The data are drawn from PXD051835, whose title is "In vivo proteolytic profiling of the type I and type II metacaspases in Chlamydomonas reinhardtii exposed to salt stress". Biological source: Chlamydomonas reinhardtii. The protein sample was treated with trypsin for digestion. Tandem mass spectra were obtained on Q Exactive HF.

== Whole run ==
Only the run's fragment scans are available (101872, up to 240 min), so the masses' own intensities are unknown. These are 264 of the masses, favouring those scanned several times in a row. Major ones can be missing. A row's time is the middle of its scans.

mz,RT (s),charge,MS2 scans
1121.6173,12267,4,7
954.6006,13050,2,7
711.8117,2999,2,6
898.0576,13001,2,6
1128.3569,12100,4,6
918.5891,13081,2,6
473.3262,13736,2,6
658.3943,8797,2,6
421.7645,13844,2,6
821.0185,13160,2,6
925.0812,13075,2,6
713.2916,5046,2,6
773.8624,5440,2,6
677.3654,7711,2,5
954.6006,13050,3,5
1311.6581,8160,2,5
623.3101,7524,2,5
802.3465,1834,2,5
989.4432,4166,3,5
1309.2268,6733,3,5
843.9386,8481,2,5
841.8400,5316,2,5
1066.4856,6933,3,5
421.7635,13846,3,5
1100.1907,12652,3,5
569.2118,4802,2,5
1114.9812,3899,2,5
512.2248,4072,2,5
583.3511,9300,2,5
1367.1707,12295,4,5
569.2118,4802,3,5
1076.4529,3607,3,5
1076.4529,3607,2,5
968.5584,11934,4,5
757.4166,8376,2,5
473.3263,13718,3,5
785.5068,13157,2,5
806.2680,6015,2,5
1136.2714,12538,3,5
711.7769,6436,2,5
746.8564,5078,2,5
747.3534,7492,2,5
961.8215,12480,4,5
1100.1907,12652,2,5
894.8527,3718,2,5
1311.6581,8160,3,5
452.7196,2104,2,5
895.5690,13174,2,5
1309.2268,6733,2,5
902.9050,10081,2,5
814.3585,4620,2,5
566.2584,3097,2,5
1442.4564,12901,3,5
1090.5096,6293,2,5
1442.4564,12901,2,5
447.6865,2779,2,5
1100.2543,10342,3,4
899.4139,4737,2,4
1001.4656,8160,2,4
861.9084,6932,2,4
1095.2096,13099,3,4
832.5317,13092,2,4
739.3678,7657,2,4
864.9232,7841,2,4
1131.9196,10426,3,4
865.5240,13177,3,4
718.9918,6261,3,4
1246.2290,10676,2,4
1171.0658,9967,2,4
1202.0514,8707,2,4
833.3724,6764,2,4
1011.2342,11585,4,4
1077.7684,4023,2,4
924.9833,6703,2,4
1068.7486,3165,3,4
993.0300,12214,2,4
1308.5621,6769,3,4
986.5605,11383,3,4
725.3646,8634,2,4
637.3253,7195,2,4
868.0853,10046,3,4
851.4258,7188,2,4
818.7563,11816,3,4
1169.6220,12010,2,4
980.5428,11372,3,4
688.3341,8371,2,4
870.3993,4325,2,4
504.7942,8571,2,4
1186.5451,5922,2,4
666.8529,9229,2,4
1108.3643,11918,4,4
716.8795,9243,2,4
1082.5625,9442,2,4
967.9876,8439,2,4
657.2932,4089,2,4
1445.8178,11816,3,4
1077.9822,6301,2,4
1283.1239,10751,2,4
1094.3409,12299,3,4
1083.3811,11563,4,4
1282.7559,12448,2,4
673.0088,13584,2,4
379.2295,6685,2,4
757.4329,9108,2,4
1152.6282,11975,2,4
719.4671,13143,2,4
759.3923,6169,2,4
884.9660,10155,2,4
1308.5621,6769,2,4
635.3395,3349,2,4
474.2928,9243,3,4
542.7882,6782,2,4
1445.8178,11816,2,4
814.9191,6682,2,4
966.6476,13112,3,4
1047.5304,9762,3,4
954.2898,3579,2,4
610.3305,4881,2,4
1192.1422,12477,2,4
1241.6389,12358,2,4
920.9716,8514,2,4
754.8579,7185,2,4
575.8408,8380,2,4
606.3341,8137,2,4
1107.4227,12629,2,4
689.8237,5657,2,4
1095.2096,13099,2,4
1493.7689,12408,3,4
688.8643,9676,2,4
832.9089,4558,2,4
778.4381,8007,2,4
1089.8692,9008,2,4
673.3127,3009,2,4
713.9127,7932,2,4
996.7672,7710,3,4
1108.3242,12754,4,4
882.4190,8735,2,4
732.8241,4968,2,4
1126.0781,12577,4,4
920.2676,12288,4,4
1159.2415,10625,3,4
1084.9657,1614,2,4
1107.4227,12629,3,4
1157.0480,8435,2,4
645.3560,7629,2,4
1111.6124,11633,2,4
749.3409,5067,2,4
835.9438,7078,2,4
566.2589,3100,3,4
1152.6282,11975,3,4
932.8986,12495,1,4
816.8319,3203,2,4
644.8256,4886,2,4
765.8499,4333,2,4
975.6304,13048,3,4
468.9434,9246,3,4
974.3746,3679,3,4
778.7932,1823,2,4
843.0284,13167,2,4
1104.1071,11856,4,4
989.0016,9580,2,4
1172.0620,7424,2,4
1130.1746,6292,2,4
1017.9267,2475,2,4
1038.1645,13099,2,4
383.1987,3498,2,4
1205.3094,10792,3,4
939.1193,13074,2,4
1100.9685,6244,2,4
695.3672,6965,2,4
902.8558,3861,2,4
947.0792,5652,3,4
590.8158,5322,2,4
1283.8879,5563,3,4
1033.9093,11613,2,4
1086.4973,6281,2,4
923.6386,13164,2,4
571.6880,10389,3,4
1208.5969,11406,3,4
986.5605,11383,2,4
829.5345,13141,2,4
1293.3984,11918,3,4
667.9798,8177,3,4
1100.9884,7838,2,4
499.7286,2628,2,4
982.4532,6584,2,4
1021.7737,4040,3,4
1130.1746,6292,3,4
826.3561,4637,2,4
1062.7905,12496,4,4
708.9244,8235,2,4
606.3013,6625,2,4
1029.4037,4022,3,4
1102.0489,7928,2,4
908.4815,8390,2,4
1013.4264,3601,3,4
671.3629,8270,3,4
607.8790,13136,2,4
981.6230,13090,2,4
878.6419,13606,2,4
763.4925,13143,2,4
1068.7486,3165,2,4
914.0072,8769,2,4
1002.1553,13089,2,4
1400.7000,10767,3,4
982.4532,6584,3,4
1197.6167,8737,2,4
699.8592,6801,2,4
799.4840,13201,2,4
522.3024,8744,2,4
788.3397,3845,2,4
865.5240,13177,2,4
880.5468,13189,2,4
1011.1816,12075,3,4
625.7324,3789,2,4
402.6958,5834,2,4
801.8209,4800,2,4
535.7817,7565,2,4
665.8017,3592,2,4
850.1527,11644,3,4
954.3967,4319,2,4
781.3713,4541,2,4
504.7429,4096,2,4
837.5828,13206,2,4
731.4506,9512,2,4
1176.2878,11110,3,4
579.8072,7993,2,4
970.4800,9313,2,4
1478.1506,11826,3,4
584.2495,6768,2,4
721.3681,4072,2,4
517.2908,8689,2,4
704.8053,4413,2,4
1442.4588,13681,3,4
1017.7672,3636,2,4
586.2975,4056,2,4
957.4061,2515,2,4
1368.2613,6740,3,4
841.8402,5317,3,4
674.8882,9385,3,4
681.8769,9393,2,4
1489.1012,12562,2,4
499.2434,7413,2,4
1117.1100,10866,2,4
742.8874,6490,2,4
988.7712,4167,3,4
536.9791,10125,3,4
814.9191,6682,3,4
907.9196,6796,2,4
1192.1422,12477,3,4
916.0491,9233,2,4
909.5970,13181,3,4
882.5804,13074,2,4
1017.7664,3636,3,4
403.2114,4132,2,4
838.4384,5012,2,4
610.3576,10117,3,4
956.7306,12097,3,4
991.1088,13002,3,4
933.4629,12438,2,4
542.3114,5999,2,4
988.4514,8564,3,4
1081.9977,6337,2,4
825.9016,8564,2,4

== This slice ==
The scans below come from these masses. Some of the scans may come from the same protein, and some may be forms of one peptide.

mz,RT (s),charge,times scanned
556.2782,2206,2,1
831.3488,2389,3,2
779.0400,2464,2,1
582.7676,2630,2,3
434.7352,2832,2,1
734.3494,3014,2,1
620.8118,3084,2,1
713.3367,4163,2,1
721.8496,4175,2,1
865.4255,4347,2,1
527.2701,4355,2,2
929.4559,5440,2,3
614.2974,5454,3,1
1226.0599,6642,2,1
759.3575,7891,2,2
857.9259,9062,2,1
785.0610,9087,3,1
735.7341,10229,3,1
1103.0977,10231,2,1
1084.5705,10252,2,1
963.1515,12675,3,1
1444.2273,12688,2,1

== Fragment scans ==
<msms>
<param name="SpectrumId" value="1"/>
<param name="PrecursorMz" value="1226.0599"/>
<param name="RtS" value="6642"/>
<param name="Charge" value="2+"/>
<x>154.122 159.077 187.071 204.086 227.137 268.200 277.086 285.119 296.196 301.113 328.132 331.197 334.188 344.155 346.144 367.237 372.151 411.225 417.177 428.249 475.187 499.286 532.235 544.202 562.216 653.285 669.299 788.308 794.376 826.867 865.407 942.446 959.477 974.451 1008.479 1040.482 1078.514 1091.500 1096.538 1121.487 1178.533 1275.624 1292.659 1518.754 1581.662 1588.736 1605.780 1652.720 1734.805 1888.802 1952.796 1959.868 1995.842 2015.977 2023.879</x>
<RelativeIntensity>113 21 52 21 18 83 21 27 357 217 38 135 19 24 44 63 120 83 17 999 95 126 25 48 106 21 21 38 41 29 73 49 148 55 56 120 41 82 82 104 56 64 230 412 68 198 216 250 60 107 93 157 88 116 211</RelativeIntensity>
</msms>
Ion assignments:
mz,ion
159.077,a2
187.071,b2
268.200,internal-PK(but)-28
277.086,internal-M(ox)E
296.196,internal-PK(but)
301.113,b3
328.132,internal-PTM(ox)-18
331.197,y2
334.188,internal-PVH
344.155,a4
346.144,internal-PTM(ox)
372.151,b4
411.225,y3-17
417.177,internal-APTM(ox)
428.249,y3
475.187,internal-PTM(ox)E
499.286,y4
532.235,internal-PSFEA
562.216,internal-PTM(ox)ES
653.285,b7-64
942.446,y8-17
959.477,y8
1008.479,y18-64(2+)
1040.482,y18(2+)
1096.538,y9
1275.624,y11-17
1292.659,y11
1518.754,y13
1605.780,y14
1959.868,b19-64
2015.977,y18-64
2023.879,b19
Suggested sequence: DANAPTM(ox)ESPEPVHPSFEAPK(but)N [strong]
From: Low-CO2 inducible protein LCIB (LciB, Q75NZ2)

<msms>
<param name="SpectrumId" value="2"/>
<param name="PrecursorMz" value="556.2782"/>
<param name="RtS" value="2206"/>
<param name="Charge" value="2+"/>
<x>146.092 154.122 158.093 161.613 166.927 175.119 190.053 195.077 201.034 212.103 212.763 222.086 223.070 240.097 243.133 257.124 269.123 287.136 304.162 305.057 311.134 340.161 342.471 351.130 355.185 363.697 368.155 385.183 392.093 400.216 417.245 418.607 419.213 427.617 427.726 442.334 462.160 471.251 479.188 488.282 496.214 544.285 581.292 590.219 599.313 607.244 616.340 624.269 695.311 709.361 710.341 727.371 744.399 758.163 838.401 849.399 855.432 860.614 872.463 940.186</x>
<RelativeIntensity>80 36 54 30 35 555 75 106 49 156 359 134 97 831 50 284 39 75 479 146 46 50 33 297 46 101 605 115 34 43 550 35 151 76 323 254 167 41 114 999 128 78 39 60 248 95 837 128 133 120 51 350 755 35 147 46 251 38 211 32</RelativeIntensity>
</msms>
Ion assignments:
mz,ion
158.093,y1-17
175.119,y1
212.103,a2
222.086,b2-18
223.070,b2-17
240.097,b2
243.133,internal-LE
257.124,internal-QQ
287.136,y2-17
304.162,y2
340.161,a3
351.130,b3-17
363.697,y6-18(2+)
368.155,b3
385.183,internal-QQQ
400.216,y3-17
417.245,y3
427.726,y7-18(2+)
471.251,y4-17
479.188,b4-17
488.282,y4
496.214,b4
599.313,y5-17
607.244,b5-17
616.340,y5
624.269,b5
695.311,b6
727.371,y6-17
744.399,y6
855.432,y7-17
872.463,y7
Suggested sequence: (pyro)-QQQQQALER [very strong]
From: Translocase of chloroplast 159/132 membrane anchor domain-containing protein (CHLRE_17g707500v5, A0A2K3CPC6)

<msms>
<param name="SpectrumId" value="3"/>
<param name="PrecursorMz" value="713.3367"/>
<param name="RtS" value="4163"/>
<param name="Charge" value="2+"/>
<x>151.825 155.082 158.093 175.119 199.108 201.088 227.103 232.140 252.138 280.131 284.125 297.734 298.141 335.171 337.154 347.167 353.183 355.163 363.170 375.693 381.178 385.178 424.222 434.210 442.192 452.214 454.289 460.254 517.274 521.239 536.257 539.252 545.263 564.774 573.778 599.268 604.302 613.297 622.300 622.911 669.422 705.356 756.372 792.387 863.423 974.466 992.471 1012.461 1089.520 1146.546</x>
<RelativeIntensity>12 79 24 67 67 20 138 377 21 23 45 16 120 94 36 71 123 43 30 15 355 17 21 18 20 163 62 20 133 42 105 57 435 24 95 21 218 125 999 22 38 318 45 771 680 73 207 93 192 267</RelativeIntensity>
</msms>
Ion assignments:
mz,ion
155.082,a2
158.093,y1-17
175.119,y1
199.108,internal-PE-28
201.088,internal-EA
227.103,internal-PE
232.140,y2
252.138,a3
280.131,b3
284.125,internal-GPE
298.141,internal-PEA
337.154,b4
347.167,y3
353.183,y7(2+)
355.163,internal-GPEA
381.178,internal-PGPE
434.210,b5
452.214,internal-PGPEA
460.254,y4
517.274,y5
536.257,y11-18(2+)
539.252,internal-PGPEAS
545.263,y11(2+)
564.774,y12-18(2+)
573.778,y12(2+)
604.302,y6
613.297,y13-18(2+)
622.300,y13(2+)
705.356,y7
792.387,y8
863.423,y9
974.466,y10-18
992.471,y10
1089.520,y11
1146.546,y12
Suggested sequence: (pyro)-QAPGPEASTSGLDGR [very strong]
From: K Homology domain-containing protein (CHLRE_02g110500v5, A0A2K3E2Z8)

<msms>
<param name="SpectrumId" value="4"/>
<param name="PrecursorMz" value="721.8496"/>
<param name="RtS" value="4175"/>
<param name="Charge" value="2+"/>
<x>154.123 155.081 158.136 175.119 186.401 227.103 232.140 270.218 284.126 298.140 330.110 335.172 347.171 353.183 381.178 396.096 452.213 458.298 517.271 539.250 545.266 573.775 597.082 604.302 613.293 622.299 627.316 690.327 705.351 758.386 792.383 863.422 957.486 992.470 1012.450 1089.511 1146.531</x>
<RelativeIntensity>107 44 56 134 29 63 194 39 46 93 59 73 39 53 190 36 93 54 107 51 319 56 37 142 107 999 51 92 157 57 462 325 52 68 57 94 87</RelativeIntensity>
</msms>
Compared with scan 3, the neutral mass is about 17.03 Da heavier. Shared peaks include that scan's y8, y9, y10, y11, y11(2+), y12, y12(2+) and y13(2+).
Ion assignments:
mz,ion
155.081,internal-PG
175.119,y1
227.103,internal-PE
232.140,y2
284.126,internal-GPE
298.140,internal-PEA
347.171,y3
353.183,y7(2+)
381.178,internal-PGPE
452.213,internal-PGPEA
517.271,y5
545.266,y11(2+)
573.775,y12(2+)
604.302,y6
613.293,y13-18(2+)
622.299,y13(2+)
705.351,y7
792.383,y8
863.422,y9
992.470,y10
1089.511,y11
1146.531,y12
Suggested sequence: QAPGPEASTSGLDGR [very strong]
From: K Homology domain-containing protein (CHLRE_02g110500v5, A0A2K3E2Z8)

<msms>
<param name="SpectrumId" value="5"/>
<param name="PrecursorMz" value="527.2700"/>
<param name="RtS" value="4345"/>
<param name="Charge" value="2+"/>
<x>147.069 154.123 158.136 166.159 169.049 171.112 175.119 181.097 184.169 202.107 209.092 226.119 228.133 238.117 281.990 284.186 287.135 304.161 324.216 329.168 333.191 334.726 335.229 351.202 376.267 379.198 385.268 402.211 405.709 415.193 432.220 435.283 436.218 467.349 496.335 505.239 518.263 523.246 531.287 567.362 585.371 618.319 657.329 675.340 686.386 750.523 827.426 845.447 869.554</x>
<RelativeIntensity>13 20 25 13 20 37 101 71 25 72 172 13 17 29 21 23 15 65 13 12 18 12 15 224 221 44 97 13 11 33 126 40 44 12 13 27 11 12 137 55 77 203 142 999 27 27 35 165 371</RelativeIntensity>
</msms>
Ion assignments:
mz,ion
171.112,internal-GL
175.119,y1
181.097,a2
209.092,b2
228.133,internal-VQ
238.117,a3
287.135,y2-17
304.161,y2
329.168,y6-18(2+)
351.202,a4
379.198,b4
415.193,y3-17
432.220,y3
436.218,b5
505.239,b6-18
518.263,parent-18(2+)
523.246,b6
531.287,y4
618.319,y5
657.329,y6-18
675.340,y6
845.447,y8
Suggested sequence: (pyro)-QPGLGSVQER [very strong]
From: Uncharacterized protein (CHLRE_03g198150v5, A0A2K3DYV8)

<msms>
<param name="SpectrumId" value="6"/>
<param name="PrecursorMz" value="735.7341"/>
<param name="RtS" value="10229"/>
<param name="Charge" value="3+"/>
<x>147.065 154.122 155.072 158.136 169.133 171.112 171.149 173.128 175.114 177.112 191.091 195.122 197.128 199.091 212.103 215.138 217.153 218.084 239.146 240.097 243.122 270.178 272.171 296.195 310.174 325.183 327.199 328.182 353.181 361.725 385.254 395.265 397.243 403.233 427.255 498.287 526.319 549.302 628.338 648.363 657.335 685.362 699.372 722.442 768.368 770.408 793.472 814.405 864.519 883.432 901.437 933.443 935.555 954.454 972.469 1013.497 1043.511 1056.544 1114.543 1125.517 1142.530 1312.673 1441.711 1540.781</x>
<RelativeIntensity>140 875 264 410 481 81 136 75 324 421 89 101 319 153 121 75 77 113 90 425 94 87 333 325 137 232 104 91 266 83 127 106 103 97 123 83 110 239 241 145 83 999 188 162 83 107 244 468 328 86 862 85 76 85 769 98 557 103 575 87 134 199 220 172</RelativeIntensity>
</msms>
Ion assignments:
mz,ion
169.133,internal-PV-28
197.128,internal-PV
240.097,b2-17
270.178,internal-K(but)A
272.171,y2
296.195,internal-PVV
310.174,internal-EK(but)-18
328.182,internal-EK(but)
353.181,b3-17
385.254,y3
395.265,internal-PVVV
427.255,internal-VEK(but)
498.287,internal-VEK(but)A
526.319,internal-VVEK(but)
549.302,b5-17
628.338,y6
648.363,b6-17
685.362,y7
722.442,internal-PVVVEK(but)
814.405,y8
883.432,y9-18
901.437,y9
954.454,y10-18
972.469,y10
1043.511,y11
1114.543,y12
1312.673,y13
1441.711,y14
1540.781,y15
Suggested sequence: QQIPVVVEK(but)AAASEGGGELPR [strong]
From: pantothenate kinase (CHLRE_13g591400v5, A0A2K3D138)

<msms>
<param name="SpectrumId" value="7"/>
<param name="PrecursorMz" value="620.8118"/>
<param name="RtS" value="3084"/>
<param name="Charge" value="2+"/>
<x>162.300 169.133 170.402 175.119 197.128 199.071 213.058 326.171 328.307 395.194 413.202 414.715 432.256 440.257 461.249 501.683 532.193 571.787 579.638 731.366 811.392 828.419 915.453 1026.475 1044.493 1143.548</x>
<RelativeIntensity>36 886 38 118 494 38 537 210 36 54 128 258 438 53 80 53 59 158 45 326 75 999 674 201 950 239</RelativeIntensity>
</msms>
Ion assignments:
mz,ion
169.133,a2
175.119,y1
197.128,b2
326.171,b3
395.194,b4-18
413.202,b4
414.715,y8(2+)
432.256,y4
731.366,y7
811.392,y8-17
828.419,y8
915.453,y9
1026.475,y10-18
1044.493,y10
Suggested sequence: PVESPPSDGISR [very strong]
From: Uncharacterized protein (CHLRE_04g215750v5, A0A2K3DTR4)

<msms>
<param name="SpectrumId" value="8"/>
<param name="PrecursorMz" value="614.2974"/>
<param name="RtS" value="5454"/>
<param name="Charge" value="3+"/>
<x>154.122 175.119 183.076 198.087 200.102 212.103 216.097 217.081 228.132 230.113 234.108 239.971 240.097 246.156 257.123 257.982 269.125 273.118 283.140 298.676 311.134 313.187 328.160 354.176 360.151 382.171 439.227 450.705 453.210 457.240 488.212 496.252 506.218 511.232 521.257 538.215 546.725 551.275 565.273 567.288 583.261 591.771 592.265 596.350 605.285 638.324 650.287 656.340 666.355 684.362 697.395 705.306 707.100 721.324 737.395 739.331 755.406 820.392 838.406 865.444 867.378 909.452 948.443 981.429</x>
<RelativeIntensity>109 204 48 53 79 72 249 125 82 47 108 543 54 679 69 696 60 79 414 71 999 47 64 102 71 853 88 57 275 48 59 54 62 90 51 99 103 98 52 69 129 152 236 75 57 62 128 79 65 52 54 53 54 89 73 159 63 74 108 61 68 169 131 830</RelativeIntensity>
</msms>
Ion assignments:
mz,ion
183.076,b2
200.102,internal-AGA
212.103,a3
216.097,y2-18
217.081,y2-17
228.132,internal-GAV
230.113,internal-AGT
234.108,y2
240.097,b3
257.123,internal-AGAG
273.118,internal-GSQ
283.140,a4
311.134,b4
354.176,a5
360.151,y4-18
382.171,b5
453.210,b6
488.212,y6-18
506.218,y6
650.287,b9-18
705.306,y9
721.324,b10-18
739.331,b10
820.392,b11-18
838.406,b11
909.452,b12
948.443,b13-18
Suggested sequence: (pyro)-QAGAAAGTGAVAGVAAGAGAGSQS [strong]
From: Uncharacterized protein (CHLRE_01g032750v5, A8HQP3)

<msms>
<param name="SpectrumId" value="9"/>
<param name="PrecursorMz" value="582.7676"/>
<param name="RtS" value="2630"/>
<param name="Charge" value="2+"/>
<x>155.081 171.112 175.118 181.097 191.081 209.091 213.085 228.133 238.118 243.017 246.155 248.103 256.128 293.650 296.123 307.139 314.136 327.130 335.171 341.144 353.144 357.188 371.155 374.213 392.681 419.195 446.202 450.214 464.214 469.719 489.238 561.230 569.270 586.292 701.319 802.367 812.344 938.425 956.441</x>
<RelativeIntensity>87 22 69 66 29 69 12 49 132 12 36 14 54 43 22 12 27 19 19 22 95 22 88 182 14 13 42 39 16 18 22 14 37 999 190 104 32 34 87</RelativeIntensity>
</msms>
Ion assignments:
mz,ion
155.081,internal-PG
175.118,y1
181.097,a2
191.081,b2-18
209.091,b2
213.085,internal-DP
238.118,a3
246.155,y2
248.103,b3-18
256.128,internal-GPT
293.650,y5(2+)
296.123,internal-PTD-18
314.136,internal-PTD
341.144,internal-PDQ
357.188,y3-17
371.155,internal-GPTD
374.213,y3
392.681,y7-18(2+)
446.202,b5-18
450.214,y8(2+)
464.214,b5
469.719,y9-18(2+)
489.238,y4
561.230,b6-18
569.270,y5-17
586.292,y5
701.319,y6
802.367,y7
938.425,y9-18
956.441,y9
Suggested sequence: (pyro)-QPGPTDPDQAR [very strong]
From: adenylate kinase (CHLRE_12g519950v5, A0A2K3D425)

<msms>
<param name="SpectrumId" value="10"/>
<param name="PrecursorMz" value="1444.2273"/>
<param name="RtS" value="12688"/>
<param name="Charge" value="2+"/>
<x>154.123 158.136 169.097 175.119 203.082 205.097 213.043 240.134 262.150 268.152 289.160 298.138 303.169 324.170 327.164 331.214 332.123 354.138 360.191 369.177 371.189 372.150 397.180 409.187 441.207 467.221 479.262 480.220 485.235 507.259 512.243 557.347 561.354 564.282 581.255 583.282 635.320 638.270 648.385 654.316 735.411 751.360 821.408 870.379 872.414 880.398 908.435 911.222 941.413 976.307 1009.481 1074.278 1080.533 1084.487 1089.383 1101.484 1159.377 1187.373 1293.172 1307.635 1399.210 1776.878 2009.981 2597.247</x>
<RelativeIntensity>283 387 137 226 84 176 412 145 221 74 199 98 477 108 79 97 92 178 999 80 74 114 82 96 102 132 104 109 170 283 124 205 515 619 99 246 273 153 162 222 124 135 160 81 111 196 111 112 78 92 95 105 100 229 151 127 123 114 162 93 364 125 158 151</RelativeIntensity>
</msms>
Ion assignments:
mz,ion
175.119,y1
821.408,y7
870.379,b9
908.435,y8
941.413,b10
1009.481,y9
1080.533,y10
1307.635,y12
1776.878,y16
Suggested sequence: (ac)-SGPASADELAAVLEQVVQATSPTVDAYR [strong]
From: Polymerase beta nucleotidyltransferase (MUT68, A0FEN2)

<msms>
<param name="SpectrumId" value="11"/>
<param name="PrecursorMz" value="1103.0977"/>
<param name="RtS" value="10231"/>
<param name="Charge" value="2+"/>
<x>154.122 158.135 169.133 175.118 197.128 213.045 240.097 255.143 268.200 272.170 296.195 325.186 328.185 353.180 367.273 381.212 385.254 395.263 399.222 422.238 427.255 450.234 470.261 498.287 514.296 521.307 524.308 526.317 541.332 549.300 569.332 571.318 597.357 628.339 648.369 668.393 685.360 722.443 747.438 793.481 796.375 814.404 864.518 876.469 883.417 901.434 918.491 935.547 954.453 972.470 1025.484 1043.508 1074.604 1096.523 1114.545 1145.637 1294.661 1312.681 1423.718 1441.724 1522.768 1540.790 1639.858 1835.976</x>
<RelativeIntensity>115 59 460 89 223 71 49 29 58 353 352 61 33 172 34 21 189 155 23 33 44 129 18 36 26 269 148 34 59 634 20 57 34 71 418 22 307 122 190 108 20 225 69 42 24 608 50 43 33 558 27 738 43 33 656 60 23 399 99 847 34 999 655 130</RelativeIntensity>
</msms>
The same neutral mass as scan 6, at another charge and at about the same time. Shared peaks include scan 6's y8, y9, y10, y11, y12, y13, y14 and y15.
Ion assignments:
mz,ion
169.133,internal-PV-28
175.118,y1
197.128,internal-PV
240.097,b2-17
255.143,y2-17
272.170,y2
296.195,internal-PVV
328.185,internal-EK(but)
353.180,b3-17
381.212,internal-EK(but)A-18
385.254,y3
395.263,internal-PVVV
399.222,internal-EK(but)A
427.255,internal-VEK(but)
450.234,b4-17
470.261,internal-EK(but)AA
498.287,internal-VEK(but)A
514.296,y4
524.308,internal-PVVVE
549.300,b5-17
571.318,y5
628.339,y6
648.369,b6-17
685.360,y7
722.443,internal-PVVVEK(but)
747.438,b7-17
814.404,y8
883.417,y9-18
901.434,y9
918.491,y18(2+)
954.453,y10-18
972.470,y10
1043.508,y11
1114.545,y12
1294.661,y13-18
1312.681,y13
1423.718,y14-18
1441.724,y14
1522.768,y15-18
1540.790,y15
1639.858,y16
1835.976,y18
Suggested sequence: QQIPVVVEK(but)AAASEGGGELPR [strong]
From: pantothenate kinase (CHLRE_13g591400v5, A0A2K3D138)

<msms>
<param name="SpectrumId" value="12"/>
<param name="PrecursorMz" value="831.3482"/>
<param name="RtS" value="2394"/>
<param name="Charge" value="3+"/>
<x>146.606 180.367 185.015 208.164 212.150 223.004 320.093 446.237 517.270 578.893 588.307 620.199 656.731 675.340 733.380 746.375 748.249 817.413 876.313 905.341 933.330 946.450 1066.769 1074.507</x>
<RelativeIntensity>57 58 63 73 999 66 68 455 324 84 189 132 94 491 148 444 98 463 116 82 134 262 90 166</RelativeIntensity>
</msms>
Ion assignments:
mz,ion
320.093,b3
446.237,y4
517.270,y5
588.307,y6
620.199,b7
675.340,y7
746.375,y8
748.249,b8
817.413,y9
876.313,b9
905.341,a10
933.330,b10
946.450,y10
1074.507,y12
Suggested sequence: M(ox)DGGGGEQQGGGGEGGAGAEAASAAPSSR [strong]
From: Polymerase beta nucleotidyltransferase (MUT68, A0FEN2)

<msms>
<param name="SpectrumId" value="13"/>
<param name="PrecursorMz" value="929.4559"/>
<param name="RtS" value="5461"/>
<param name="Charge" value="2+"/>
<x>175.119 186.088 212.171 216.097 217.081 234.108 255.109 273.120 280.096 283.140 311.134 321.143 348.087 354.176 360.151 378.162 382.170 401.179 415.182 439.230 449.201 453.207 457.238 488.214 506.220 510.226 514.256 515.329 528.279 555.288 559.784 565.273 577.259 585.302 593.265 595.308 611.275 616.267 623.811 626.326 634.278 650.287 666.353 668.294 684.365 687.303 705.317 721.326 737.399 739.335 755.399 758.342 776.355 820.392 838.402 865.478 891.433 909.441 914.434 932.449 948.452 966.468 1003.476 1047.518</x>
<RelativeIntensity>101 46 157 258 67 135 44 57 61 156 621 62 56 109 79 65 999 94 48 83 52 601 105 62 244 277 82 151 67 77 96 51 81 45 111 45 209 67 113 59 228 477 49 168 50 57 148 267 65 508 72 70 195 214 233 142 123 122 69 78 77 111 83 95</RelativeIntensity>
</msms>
Against scan 8, the neutral mass is about 17.03 Da heavier. Recurring here: scan 8's y2, y6 and y9.
Ion assignments:
mz,ion
186.088,internal-GAG
216.097,y2-18
217.081,y2-17
234.108,y2
255.109,internal-GSQ-18
273.120,internal-GSQ
311.134,b4-17
321.143,y3
360.151,y4-18
378.162,y4
382.170,b5-17
449.201,y5
453.207,b6-17
488.214,y6-18
506.220,y6
510.226,b7-17
577.259,y7
611.275,b8-17
616.267,y8-18
634.278,y8
668.294,b9-17
687.303,y9-18
705.317,y9
739.335,b10-17
758.342,y10-18
776.355,y10
838.402,b11-17
909.441,b12-17
914.434,y12-18
932.449,y12
966.468,b13-17
1003.476,y13
Suggested sequence: QAGAAAGTGAVAGVAAGAGAGSQS [strong]
From: Uncharacterized protein (CHLRE_01g032750v5, A8HQP3)

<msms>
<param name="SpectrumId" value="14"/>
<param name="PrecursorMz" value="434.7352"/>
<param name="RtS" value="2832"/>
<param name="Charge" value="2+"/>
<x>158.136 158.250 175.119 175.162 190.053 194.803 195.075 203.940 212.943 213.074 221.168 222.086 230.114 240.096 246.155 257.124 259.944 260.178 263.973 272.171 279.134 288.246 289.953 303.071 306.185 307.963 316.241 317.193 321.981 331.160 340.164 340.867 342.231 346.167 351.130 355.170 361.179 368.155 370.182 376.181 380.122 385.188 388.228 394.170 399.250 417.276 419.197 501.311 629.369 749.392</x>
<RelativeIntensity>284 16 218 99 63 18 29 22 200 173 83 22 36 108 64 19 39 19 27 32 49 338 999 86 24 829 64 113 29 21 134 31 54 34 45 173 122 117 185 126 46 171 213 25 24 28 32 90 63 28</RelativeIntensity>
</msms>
Ion assignments:
mz,ion
175.119,y1
222.086,b2-18
240.096,b2
246.155,y2
317.193,y3
351.130,b3-17
368.155,b3
388.228,y4
501.311,y5
629.369,y6
Suggested sequence: (pyro)-QQQLAAAR [very strong]
From: Uncharacterized protein (CHLRE_05g248050v5, A0A2K3DS11)

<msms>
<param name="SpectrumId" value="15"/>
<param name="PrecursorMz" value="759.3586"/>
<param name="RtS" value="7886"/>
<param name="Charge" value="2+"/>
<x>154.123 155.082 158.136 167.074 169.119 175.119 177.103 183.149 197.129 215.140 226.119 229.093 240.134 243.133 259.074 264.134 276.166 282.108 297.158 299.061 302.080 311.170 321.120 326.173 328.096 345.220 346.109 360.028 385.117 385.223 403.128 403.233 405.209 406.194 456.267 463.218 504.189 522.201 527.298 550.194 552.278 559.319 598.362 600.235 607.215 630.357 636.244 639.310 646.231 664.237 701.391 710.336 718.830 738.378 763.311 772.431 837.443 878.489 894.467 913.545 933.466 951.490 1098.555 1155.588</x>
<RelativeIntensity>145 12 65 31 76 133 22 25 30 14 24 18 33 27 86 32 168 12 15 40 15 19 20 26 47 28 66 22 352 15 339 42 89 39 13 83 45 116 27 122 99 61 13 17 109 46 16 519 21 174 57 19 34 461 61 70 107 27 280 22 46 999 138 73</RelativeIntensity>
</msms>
Ion assignments:
mz,ion
175.119,y1
259.074,b2-17
276.166,y2
346.109,b3-17
403.128,b4-17
405.209,y3
463.218,internal-VSFE
550.194,b5-17
552.278,y4
607.215,b6-17
639.310,y5
664.237,b7-17
738.378,y6
763.311,b8-17
837.443,y7
894.467,y8
951.490,y9
1098.555,y10
1155.588,y11
Suggested sequence: QM(ox)SGFGGVVSFETR [very strong]
From: plant cystathionine gamma-synthase (CHLRE_03g144627v5, A8J355)

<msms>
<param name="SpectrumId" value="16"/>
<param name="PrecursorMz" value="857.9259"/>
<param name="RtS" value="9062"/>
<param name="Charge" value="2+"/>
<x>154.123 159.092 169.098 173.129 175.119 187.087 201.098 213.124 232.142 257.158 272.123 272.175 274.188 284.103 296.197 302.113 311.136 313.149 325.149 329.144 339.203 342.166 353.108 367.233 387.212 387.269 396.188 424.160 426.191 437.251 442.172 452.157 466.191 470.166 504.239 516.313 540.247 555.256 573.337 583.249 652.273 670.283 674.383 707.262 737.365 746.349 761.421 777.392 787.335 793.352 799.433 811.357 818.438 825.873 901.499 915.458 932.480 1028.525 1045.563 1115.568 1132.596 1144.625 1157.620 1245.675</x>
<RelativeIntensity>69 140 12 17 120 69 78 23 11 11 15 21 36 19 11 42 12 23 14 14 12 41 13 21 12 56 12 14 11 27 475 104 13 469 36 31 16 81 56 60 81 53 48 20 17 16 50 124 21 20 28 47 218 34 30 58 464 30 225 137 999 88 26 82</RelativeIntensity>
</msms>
Ion assignments:
mz,ion
159.092,W immonium
175.119,y1
257.158,y2-17
274.188,y2
302.113,internal-DW
387.269,y3
442.172,a4
452.157,b4-18
470.166,b4
516.313,y4
555.256,a5
573.337,y5
583.249,b5
652.273,b6-18
670.283,b6
674.383,y6
761.421,y7
818.438,y8
915.458,y9-17
932.480,y9
1028.525,y10-17
1045.563,y10
1115.568,y11-17
1132.596,y11
1245.675,y12
Suggested sequence: (pyro)-QGDWISLNGSTGEIVR [very strong]
From: pyruvate, phosphate dikinase (CHLRE_17g734548v5, A0A2K3CR97)

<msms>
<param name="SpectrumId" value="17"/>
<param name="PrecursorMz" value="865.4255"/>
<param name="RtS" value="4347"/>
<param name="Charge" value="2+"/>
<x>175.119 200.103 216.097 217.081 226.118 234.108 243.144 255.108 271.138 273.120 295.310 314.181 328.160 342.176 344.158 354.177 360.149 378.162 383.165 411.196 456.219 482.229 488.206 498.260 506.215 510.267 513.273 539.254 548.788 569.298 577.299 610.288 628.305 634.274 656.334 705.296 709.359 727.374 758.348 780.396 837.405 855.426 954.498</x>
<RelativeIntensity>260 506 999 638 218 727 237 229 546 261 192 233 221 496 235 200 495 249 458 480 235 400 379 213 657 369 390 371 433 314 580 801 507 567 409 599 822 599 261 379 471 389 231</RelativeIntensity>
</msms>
Against scan 13, the neutral mass is about 128.06 Da lighter. The peaks in common include that scan's y2, y4, y6 and y8.
Ion assignments:
mz,ion
200.103,b3
216.097,y2-18
217.081,y2-17
234.108,y2
243.144,a4
255.108,internal-GSQ-18
271.138,b4
273.120,internal-GSQ
314.181,a5
342.176,b5
344.158,internal-AGSQ
360.149,y4-18
378.162,y4
482.229,b7-18
488.206,y6-18
506.215,y6
539.254,b8-18
610.288,b9-18
628.305,b9
634.274,y8
709.359,b10-18
727.374,b10
758.348,y10-18
780.396,b11-18
855.426,b12
954.498,b13
Suggested sequence: AGAAAGTGAVAGVAAGAGAGSQS [very strong]
From: Uncharacterized protein (CHLRE_01g032750v5, A8HQP3)

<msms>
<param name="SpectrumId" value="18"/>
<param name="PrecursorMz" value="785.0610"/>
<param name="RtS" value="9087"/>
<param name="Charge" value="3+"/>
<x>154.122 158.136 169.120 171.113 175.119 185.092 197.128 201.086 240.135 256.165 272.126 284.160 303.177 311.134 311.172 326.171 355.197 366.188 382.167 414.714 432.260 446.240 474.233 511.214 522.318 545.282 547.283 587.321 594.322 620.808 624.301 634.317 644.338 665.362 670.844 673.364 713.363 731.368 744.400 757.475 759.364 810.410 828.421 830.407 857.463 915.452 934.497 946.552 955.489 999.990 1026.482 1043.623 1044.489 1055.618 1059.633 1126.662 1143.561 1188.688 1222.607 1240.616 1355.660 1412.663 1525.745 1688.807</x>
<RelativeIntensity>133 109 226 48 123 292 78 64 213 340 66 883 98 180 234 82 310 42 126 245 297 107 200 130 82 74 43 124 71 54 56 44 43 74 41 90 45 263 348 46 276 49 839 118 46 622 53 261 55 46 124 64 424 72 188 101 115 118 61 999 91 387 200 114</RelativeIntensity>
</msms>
Relative to scan 7, the neutral mass is about 1112.55 Da heavier. The peaks in common include that scan's y1, y4, y7, y8(2+), y9 and y10. Shifted by that mass: that scan's b4 to 1525.745 (b16 here).
Ion assignments:
mz,ion
171.113,internal-AV
175.119,y1
185.092,b2
197.128,internal-PV
240.135,internal-APA
256.165,a3
284.160,b3
311.172,internal-APAA
326.171,internal-PVE
355.197,b4
366.188,y7(2+)
414.714,y8(2+)
432.260,y4
474.233,internal-PAAAY
547.283,y5
587.321,internal-PAAAYL
594.322,b7
620.808,y12(2+)
634.317,y6
665.362,b8
713.363,y7-18
731.368,y7
810.410,b9-18
828.421,b9
915.452,y9
999.990,y20(2+)
1026.482,y10-18
1044.489,y10
1143.561,y11
1222.607,y12-18
1240.616,y12
1412.663,y14
1525.745,b16
1688.807,y16
Suggested sequence: (ac)-AAVAPAAAYLGDPVESPPSDGISR [very strong]
From: Uncharacterized protein (CHLRE_04g215750v5, A0A2K3DTR4)

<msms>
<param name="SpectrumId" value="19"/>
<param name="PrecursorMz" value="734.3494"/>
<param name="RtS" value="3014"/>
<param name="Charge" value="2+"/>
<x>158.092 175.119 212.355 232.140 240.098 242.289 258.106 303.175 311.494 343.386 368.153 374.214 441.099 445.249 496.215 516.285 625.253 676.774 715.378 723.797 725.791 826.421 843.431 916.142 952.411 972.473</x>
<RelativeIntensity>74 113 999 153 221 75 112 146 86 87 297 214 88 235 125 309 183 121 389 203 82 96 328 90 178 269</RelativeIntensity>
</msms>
Ion assignments:
mz,ion
158.092,y1-17
175.119,y1
232.140,y2
240.098,b2
258.106,internal-QE
303.175,y3
368.153,b3
374.214,y4
445.249,y5
496.215,b4
516.285,y6
625.253,b5
715.378,y8
826.421,y9-17
843.431,y9
952.411,b8
972.473,y10
Suggested sequence: (pyro)-QQQQEQQAAAAAGR [very strong]
From: C2 domain-containing protein (CHLRE_03g202449v5, A0A2K3DZQ1)

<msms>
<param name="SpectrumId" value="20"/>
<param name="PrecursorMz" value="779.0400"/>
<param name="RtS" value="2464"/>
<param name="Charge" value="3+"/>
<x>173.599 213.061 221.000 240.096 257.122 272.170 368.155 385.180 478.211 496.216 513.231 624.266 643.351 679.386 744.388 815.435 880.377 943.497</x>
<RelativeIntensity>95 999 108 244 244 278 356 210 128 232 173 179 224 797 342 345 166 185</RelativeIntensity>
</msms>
Ion assignments:
mz,ion
240.096,b2
257.122,internal-QQ
272.170,y2
368.155,b3
385.180,internal-QQQ
478.211,b4-18
496.216,b4
624.266,b5
643.351,y7
744.388,y8
815.435,y9
880.377,b7
943.497,y10
Suggested sequence: (pyro)-QQQQQQQQQQQQATSAAAAPR [very strong]
From: Fe2OG dioxygenase domain-containing protein (CHLRE_03g146087v5, A0A2K3DVE4)

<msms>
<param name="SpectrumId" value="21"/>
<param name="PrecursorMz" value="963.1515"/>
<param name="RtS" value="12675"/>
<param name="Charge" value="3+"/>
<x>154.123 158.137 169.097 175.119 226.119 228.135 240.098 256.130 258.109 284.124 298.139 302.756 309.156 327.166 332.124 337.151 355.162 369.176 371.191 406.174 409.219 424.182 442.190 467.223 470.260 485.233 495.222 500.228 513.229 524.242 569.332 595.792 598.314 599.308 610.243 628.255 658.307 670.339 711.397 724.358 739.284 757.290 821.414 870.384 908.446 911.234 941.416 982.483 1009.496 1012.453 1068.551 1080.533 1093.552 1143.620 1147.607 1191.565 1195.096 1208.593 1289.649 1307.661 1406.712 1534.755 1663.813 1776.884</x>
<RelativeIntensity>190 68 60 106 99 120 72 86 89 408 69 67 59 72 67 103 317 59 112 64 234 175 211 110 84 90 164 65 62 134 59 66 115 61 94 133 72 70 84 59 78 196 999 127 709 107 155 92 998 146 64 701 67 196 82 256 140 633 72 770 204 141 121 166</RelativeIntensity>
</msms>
The same neutral mass as scan 10, in a different charge state and at about the same time. The peaks in common include scan 10's b10, y1, y7, y8, y9, y10, y12 and y16.
Ion assignments:
mz,ion
169.097,internal-PA
175.119,y1
226.119,internal-GPA
228.135,internal-QV
240.098,internal-EQ-18
256.130,a3
258.109,internal-EQ
284.124,b3
327.166,a4
337.151,b4-18
355.162,b4
371.191,internal-LEQ
409.219,y3
424.182,b5-18
442.190,b5
470.260,internal-VLEQ
485.233,a6
495.222,b6-18
513.229,b6
524.242,y4
595.792,y11-18(2+)
610.243,b7-18
628.255,b7
724.358,y6
739.284,b8-18
757.290,b8
821.414,y7
870.384,b9
908.446,y8
941.416,b10
1009.496,y9
1012.453,b11
1080.533,y10
1191.565,y11-17
1208.593,y11
1289.649,y12-18
1307.661,y12
1406.712,y13
1663.813,y15
1776.884,y16
Suggested sequence: (ac)-SGPASADELAAVLEQVVQATSPTVDAYR [very strong]
From: Polymerase beta nucleotidyltransferase (MUT68, A0FEN2)

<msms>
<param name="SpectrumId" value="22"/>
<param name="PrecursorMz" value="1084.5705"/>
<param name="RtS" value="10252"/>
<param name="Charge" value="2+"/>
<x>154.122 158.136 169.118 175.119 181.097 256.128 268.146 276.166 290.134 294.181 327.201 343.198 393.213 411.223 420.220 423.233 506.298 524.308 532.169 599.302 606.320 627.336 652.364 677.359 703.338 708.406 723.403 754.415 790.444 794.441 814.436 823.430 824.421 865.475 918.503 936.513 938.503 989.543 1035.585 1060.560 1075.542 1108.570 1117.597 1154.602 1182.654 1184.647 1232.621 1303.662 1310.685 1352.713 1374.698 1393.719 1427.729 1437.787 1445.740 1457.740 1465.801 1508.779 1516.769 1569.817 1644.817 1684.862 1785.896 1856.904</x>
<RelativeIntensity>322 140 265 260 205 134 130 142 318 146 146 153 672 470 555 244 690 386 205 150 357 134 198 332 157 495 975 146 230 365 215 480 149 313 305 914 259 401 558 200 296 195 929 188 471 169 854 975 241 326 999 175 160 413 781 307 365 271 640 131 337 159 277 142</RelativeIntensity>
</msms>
Ion assignments:
mz,ion
175.119,y1
343.198,internal-TLQ
393.213,b4-18
411.223,b4
420.220,y4
506.298,b5-18
524.308,b5
606.320,y6
652.364,b6
677.359,y7
723.403,b7
790.444,y8
794.441,b8
865.475,b9
918.503,y9
936.513,b10
989.543,y10
1108.570,b12
1117.597,y12
1232.621,y13
1303.662,y14
1374.698,y15
1427.729,y16-18
1445.740,y16
1516.769,y17
1644.817,y18
Suggested sequence: (pyro)-QVVTLQAAAADGAAQLASVSASR [very strong]
From: Uncharacterized protein (CHLRE_05g248050v5, A0A2K3DS11)

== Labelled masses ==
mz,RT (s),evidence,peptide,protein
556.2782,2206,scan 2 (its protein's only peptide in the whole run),(pyro)-QQQQQALER,Translocase of chloroplast 159/132 membrane anchor domain-containing protein (A0A2K3CPC6) (rests on one peptide)
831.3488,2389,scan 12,M(ox)DGGGGEQQGGGGEGGAGAEAASAAPSSR,MUT68
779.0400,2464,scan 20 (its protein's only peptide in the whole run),(pyro)-QQQQQQQQQQQQATSAAAAPR,Fe2OG dioxygenase domain-containing protein (A0A2K3DVE4) (rests on one peptide)
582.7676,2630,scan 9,(pyro)-QPGPTDPDQAR,adenylate kinase (A0A2K3D425)
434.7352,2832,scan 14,(pyro)-QQQLAAAR,Uncharacterized protein (A0A2K3DS11)
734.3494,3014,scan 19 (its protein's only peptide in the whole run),(pyro)-QQQQEQQAAAAAGR,C2 domain-containing protein (A0A2K3DZQ1) (rests on one peptide)
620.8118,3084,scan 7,PVESPPSDGISR,Uncharacterized protein (A0A2K3DTR4)
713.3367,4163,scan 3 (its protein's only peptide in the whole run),(pyro)-QAPGPEASTSGLDGR,K Homology domain-containing protein (A0A2K3E2Z8) (rests on one peptide)
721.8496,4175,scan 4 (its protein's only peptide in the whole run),QAPGPEASTSGLDGR,K Homology domain-containing protein (A0A2K3E2Z8) (rests on one peptide)
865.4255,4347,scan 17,AGAAAGTGAVAGVAAGAGAGSQS,Uncharacterized protein (A8HQP3)
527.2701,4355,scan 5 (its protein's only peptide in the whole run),(pyro)-QPGLGSVQER,Uncharacterized protein (A0A2K3DYV8) (rests on one peptide)
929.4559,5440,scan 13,QAGAAAGTGAVAGVAAGAGAGSQS,Uncharacterized protein (A8HQP3)
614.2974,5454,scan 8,(pyro)-QAGAAAGTGAVAGVAAGAGAGSQS,Uncharacterized protein (A8HQP3)
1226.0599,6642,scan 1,DANAPTM(ox)ESPEPVHPSFEAPK(but)N,LciB
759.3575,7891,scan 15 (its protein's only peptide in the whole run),QM(ox)SGFGGVVSFETR,plant cystathionine gamma-synthase (A8J355) (rests on one peptide)
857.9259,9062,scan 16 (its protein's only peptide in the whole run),(pyro)-QGDWISLNGSTGEIVR,"pyruvate, phosphate dikinase (A0A2K3CR97) (rests on one peptide)"
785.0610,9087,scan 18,(ac)-AAVAPAAAYLGDPVESPPSDGISR,Uncharacterized protein (A0A2K3DTR4)
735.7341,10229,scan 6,QQIPVVVEK(but)AAASEGGGELPR,pantothenate kinase (A0A2K3D138)
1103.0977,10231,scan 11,QQIPVVVEK(but)AAASEGGGELPR,pantothenate kinase (A0A2K3D138)
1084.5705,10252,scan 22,(pyro)-QVVTLQAAAADGAAQLASVSASR,Uncharacterized protein (A0A2K3DS11)
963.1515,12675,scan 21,(ac)-SGPASADELAAVLEQVVQATSPTVDAYR,MUT68
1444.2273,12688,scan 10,(ac)-SGPASADELAAVLEQVVQATSPTVDAYR,MUT68

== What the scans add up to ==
- Scans 7 and 18: 2 peptides of Uncharacterized protein (CHLRE_04g215750v5, A0A2K3DTR4). These scans cover residues 2-25 of its 342 residues.
- Scans 8, 13 and 17: 2 peptides of Uncharacterized protein (CHLRE_01g032750v5, A8HQP3). These scans cover residues 161-184 of its 184 residues.
- Scans 10, 12 and 21: 2 peptides of Polymerase beta nucleotidyltransferase (MUT68, A0FEN2). These scans cover residues 2-29 and 858-886 of its 924 residues.
- Scans 14 and 22: 2 peptides of Uncharacterized protein (CHLRE_05g248050v5, A0A2K3DS11). These scans cover residues 235-257 and 492-499 of its 1811 residues.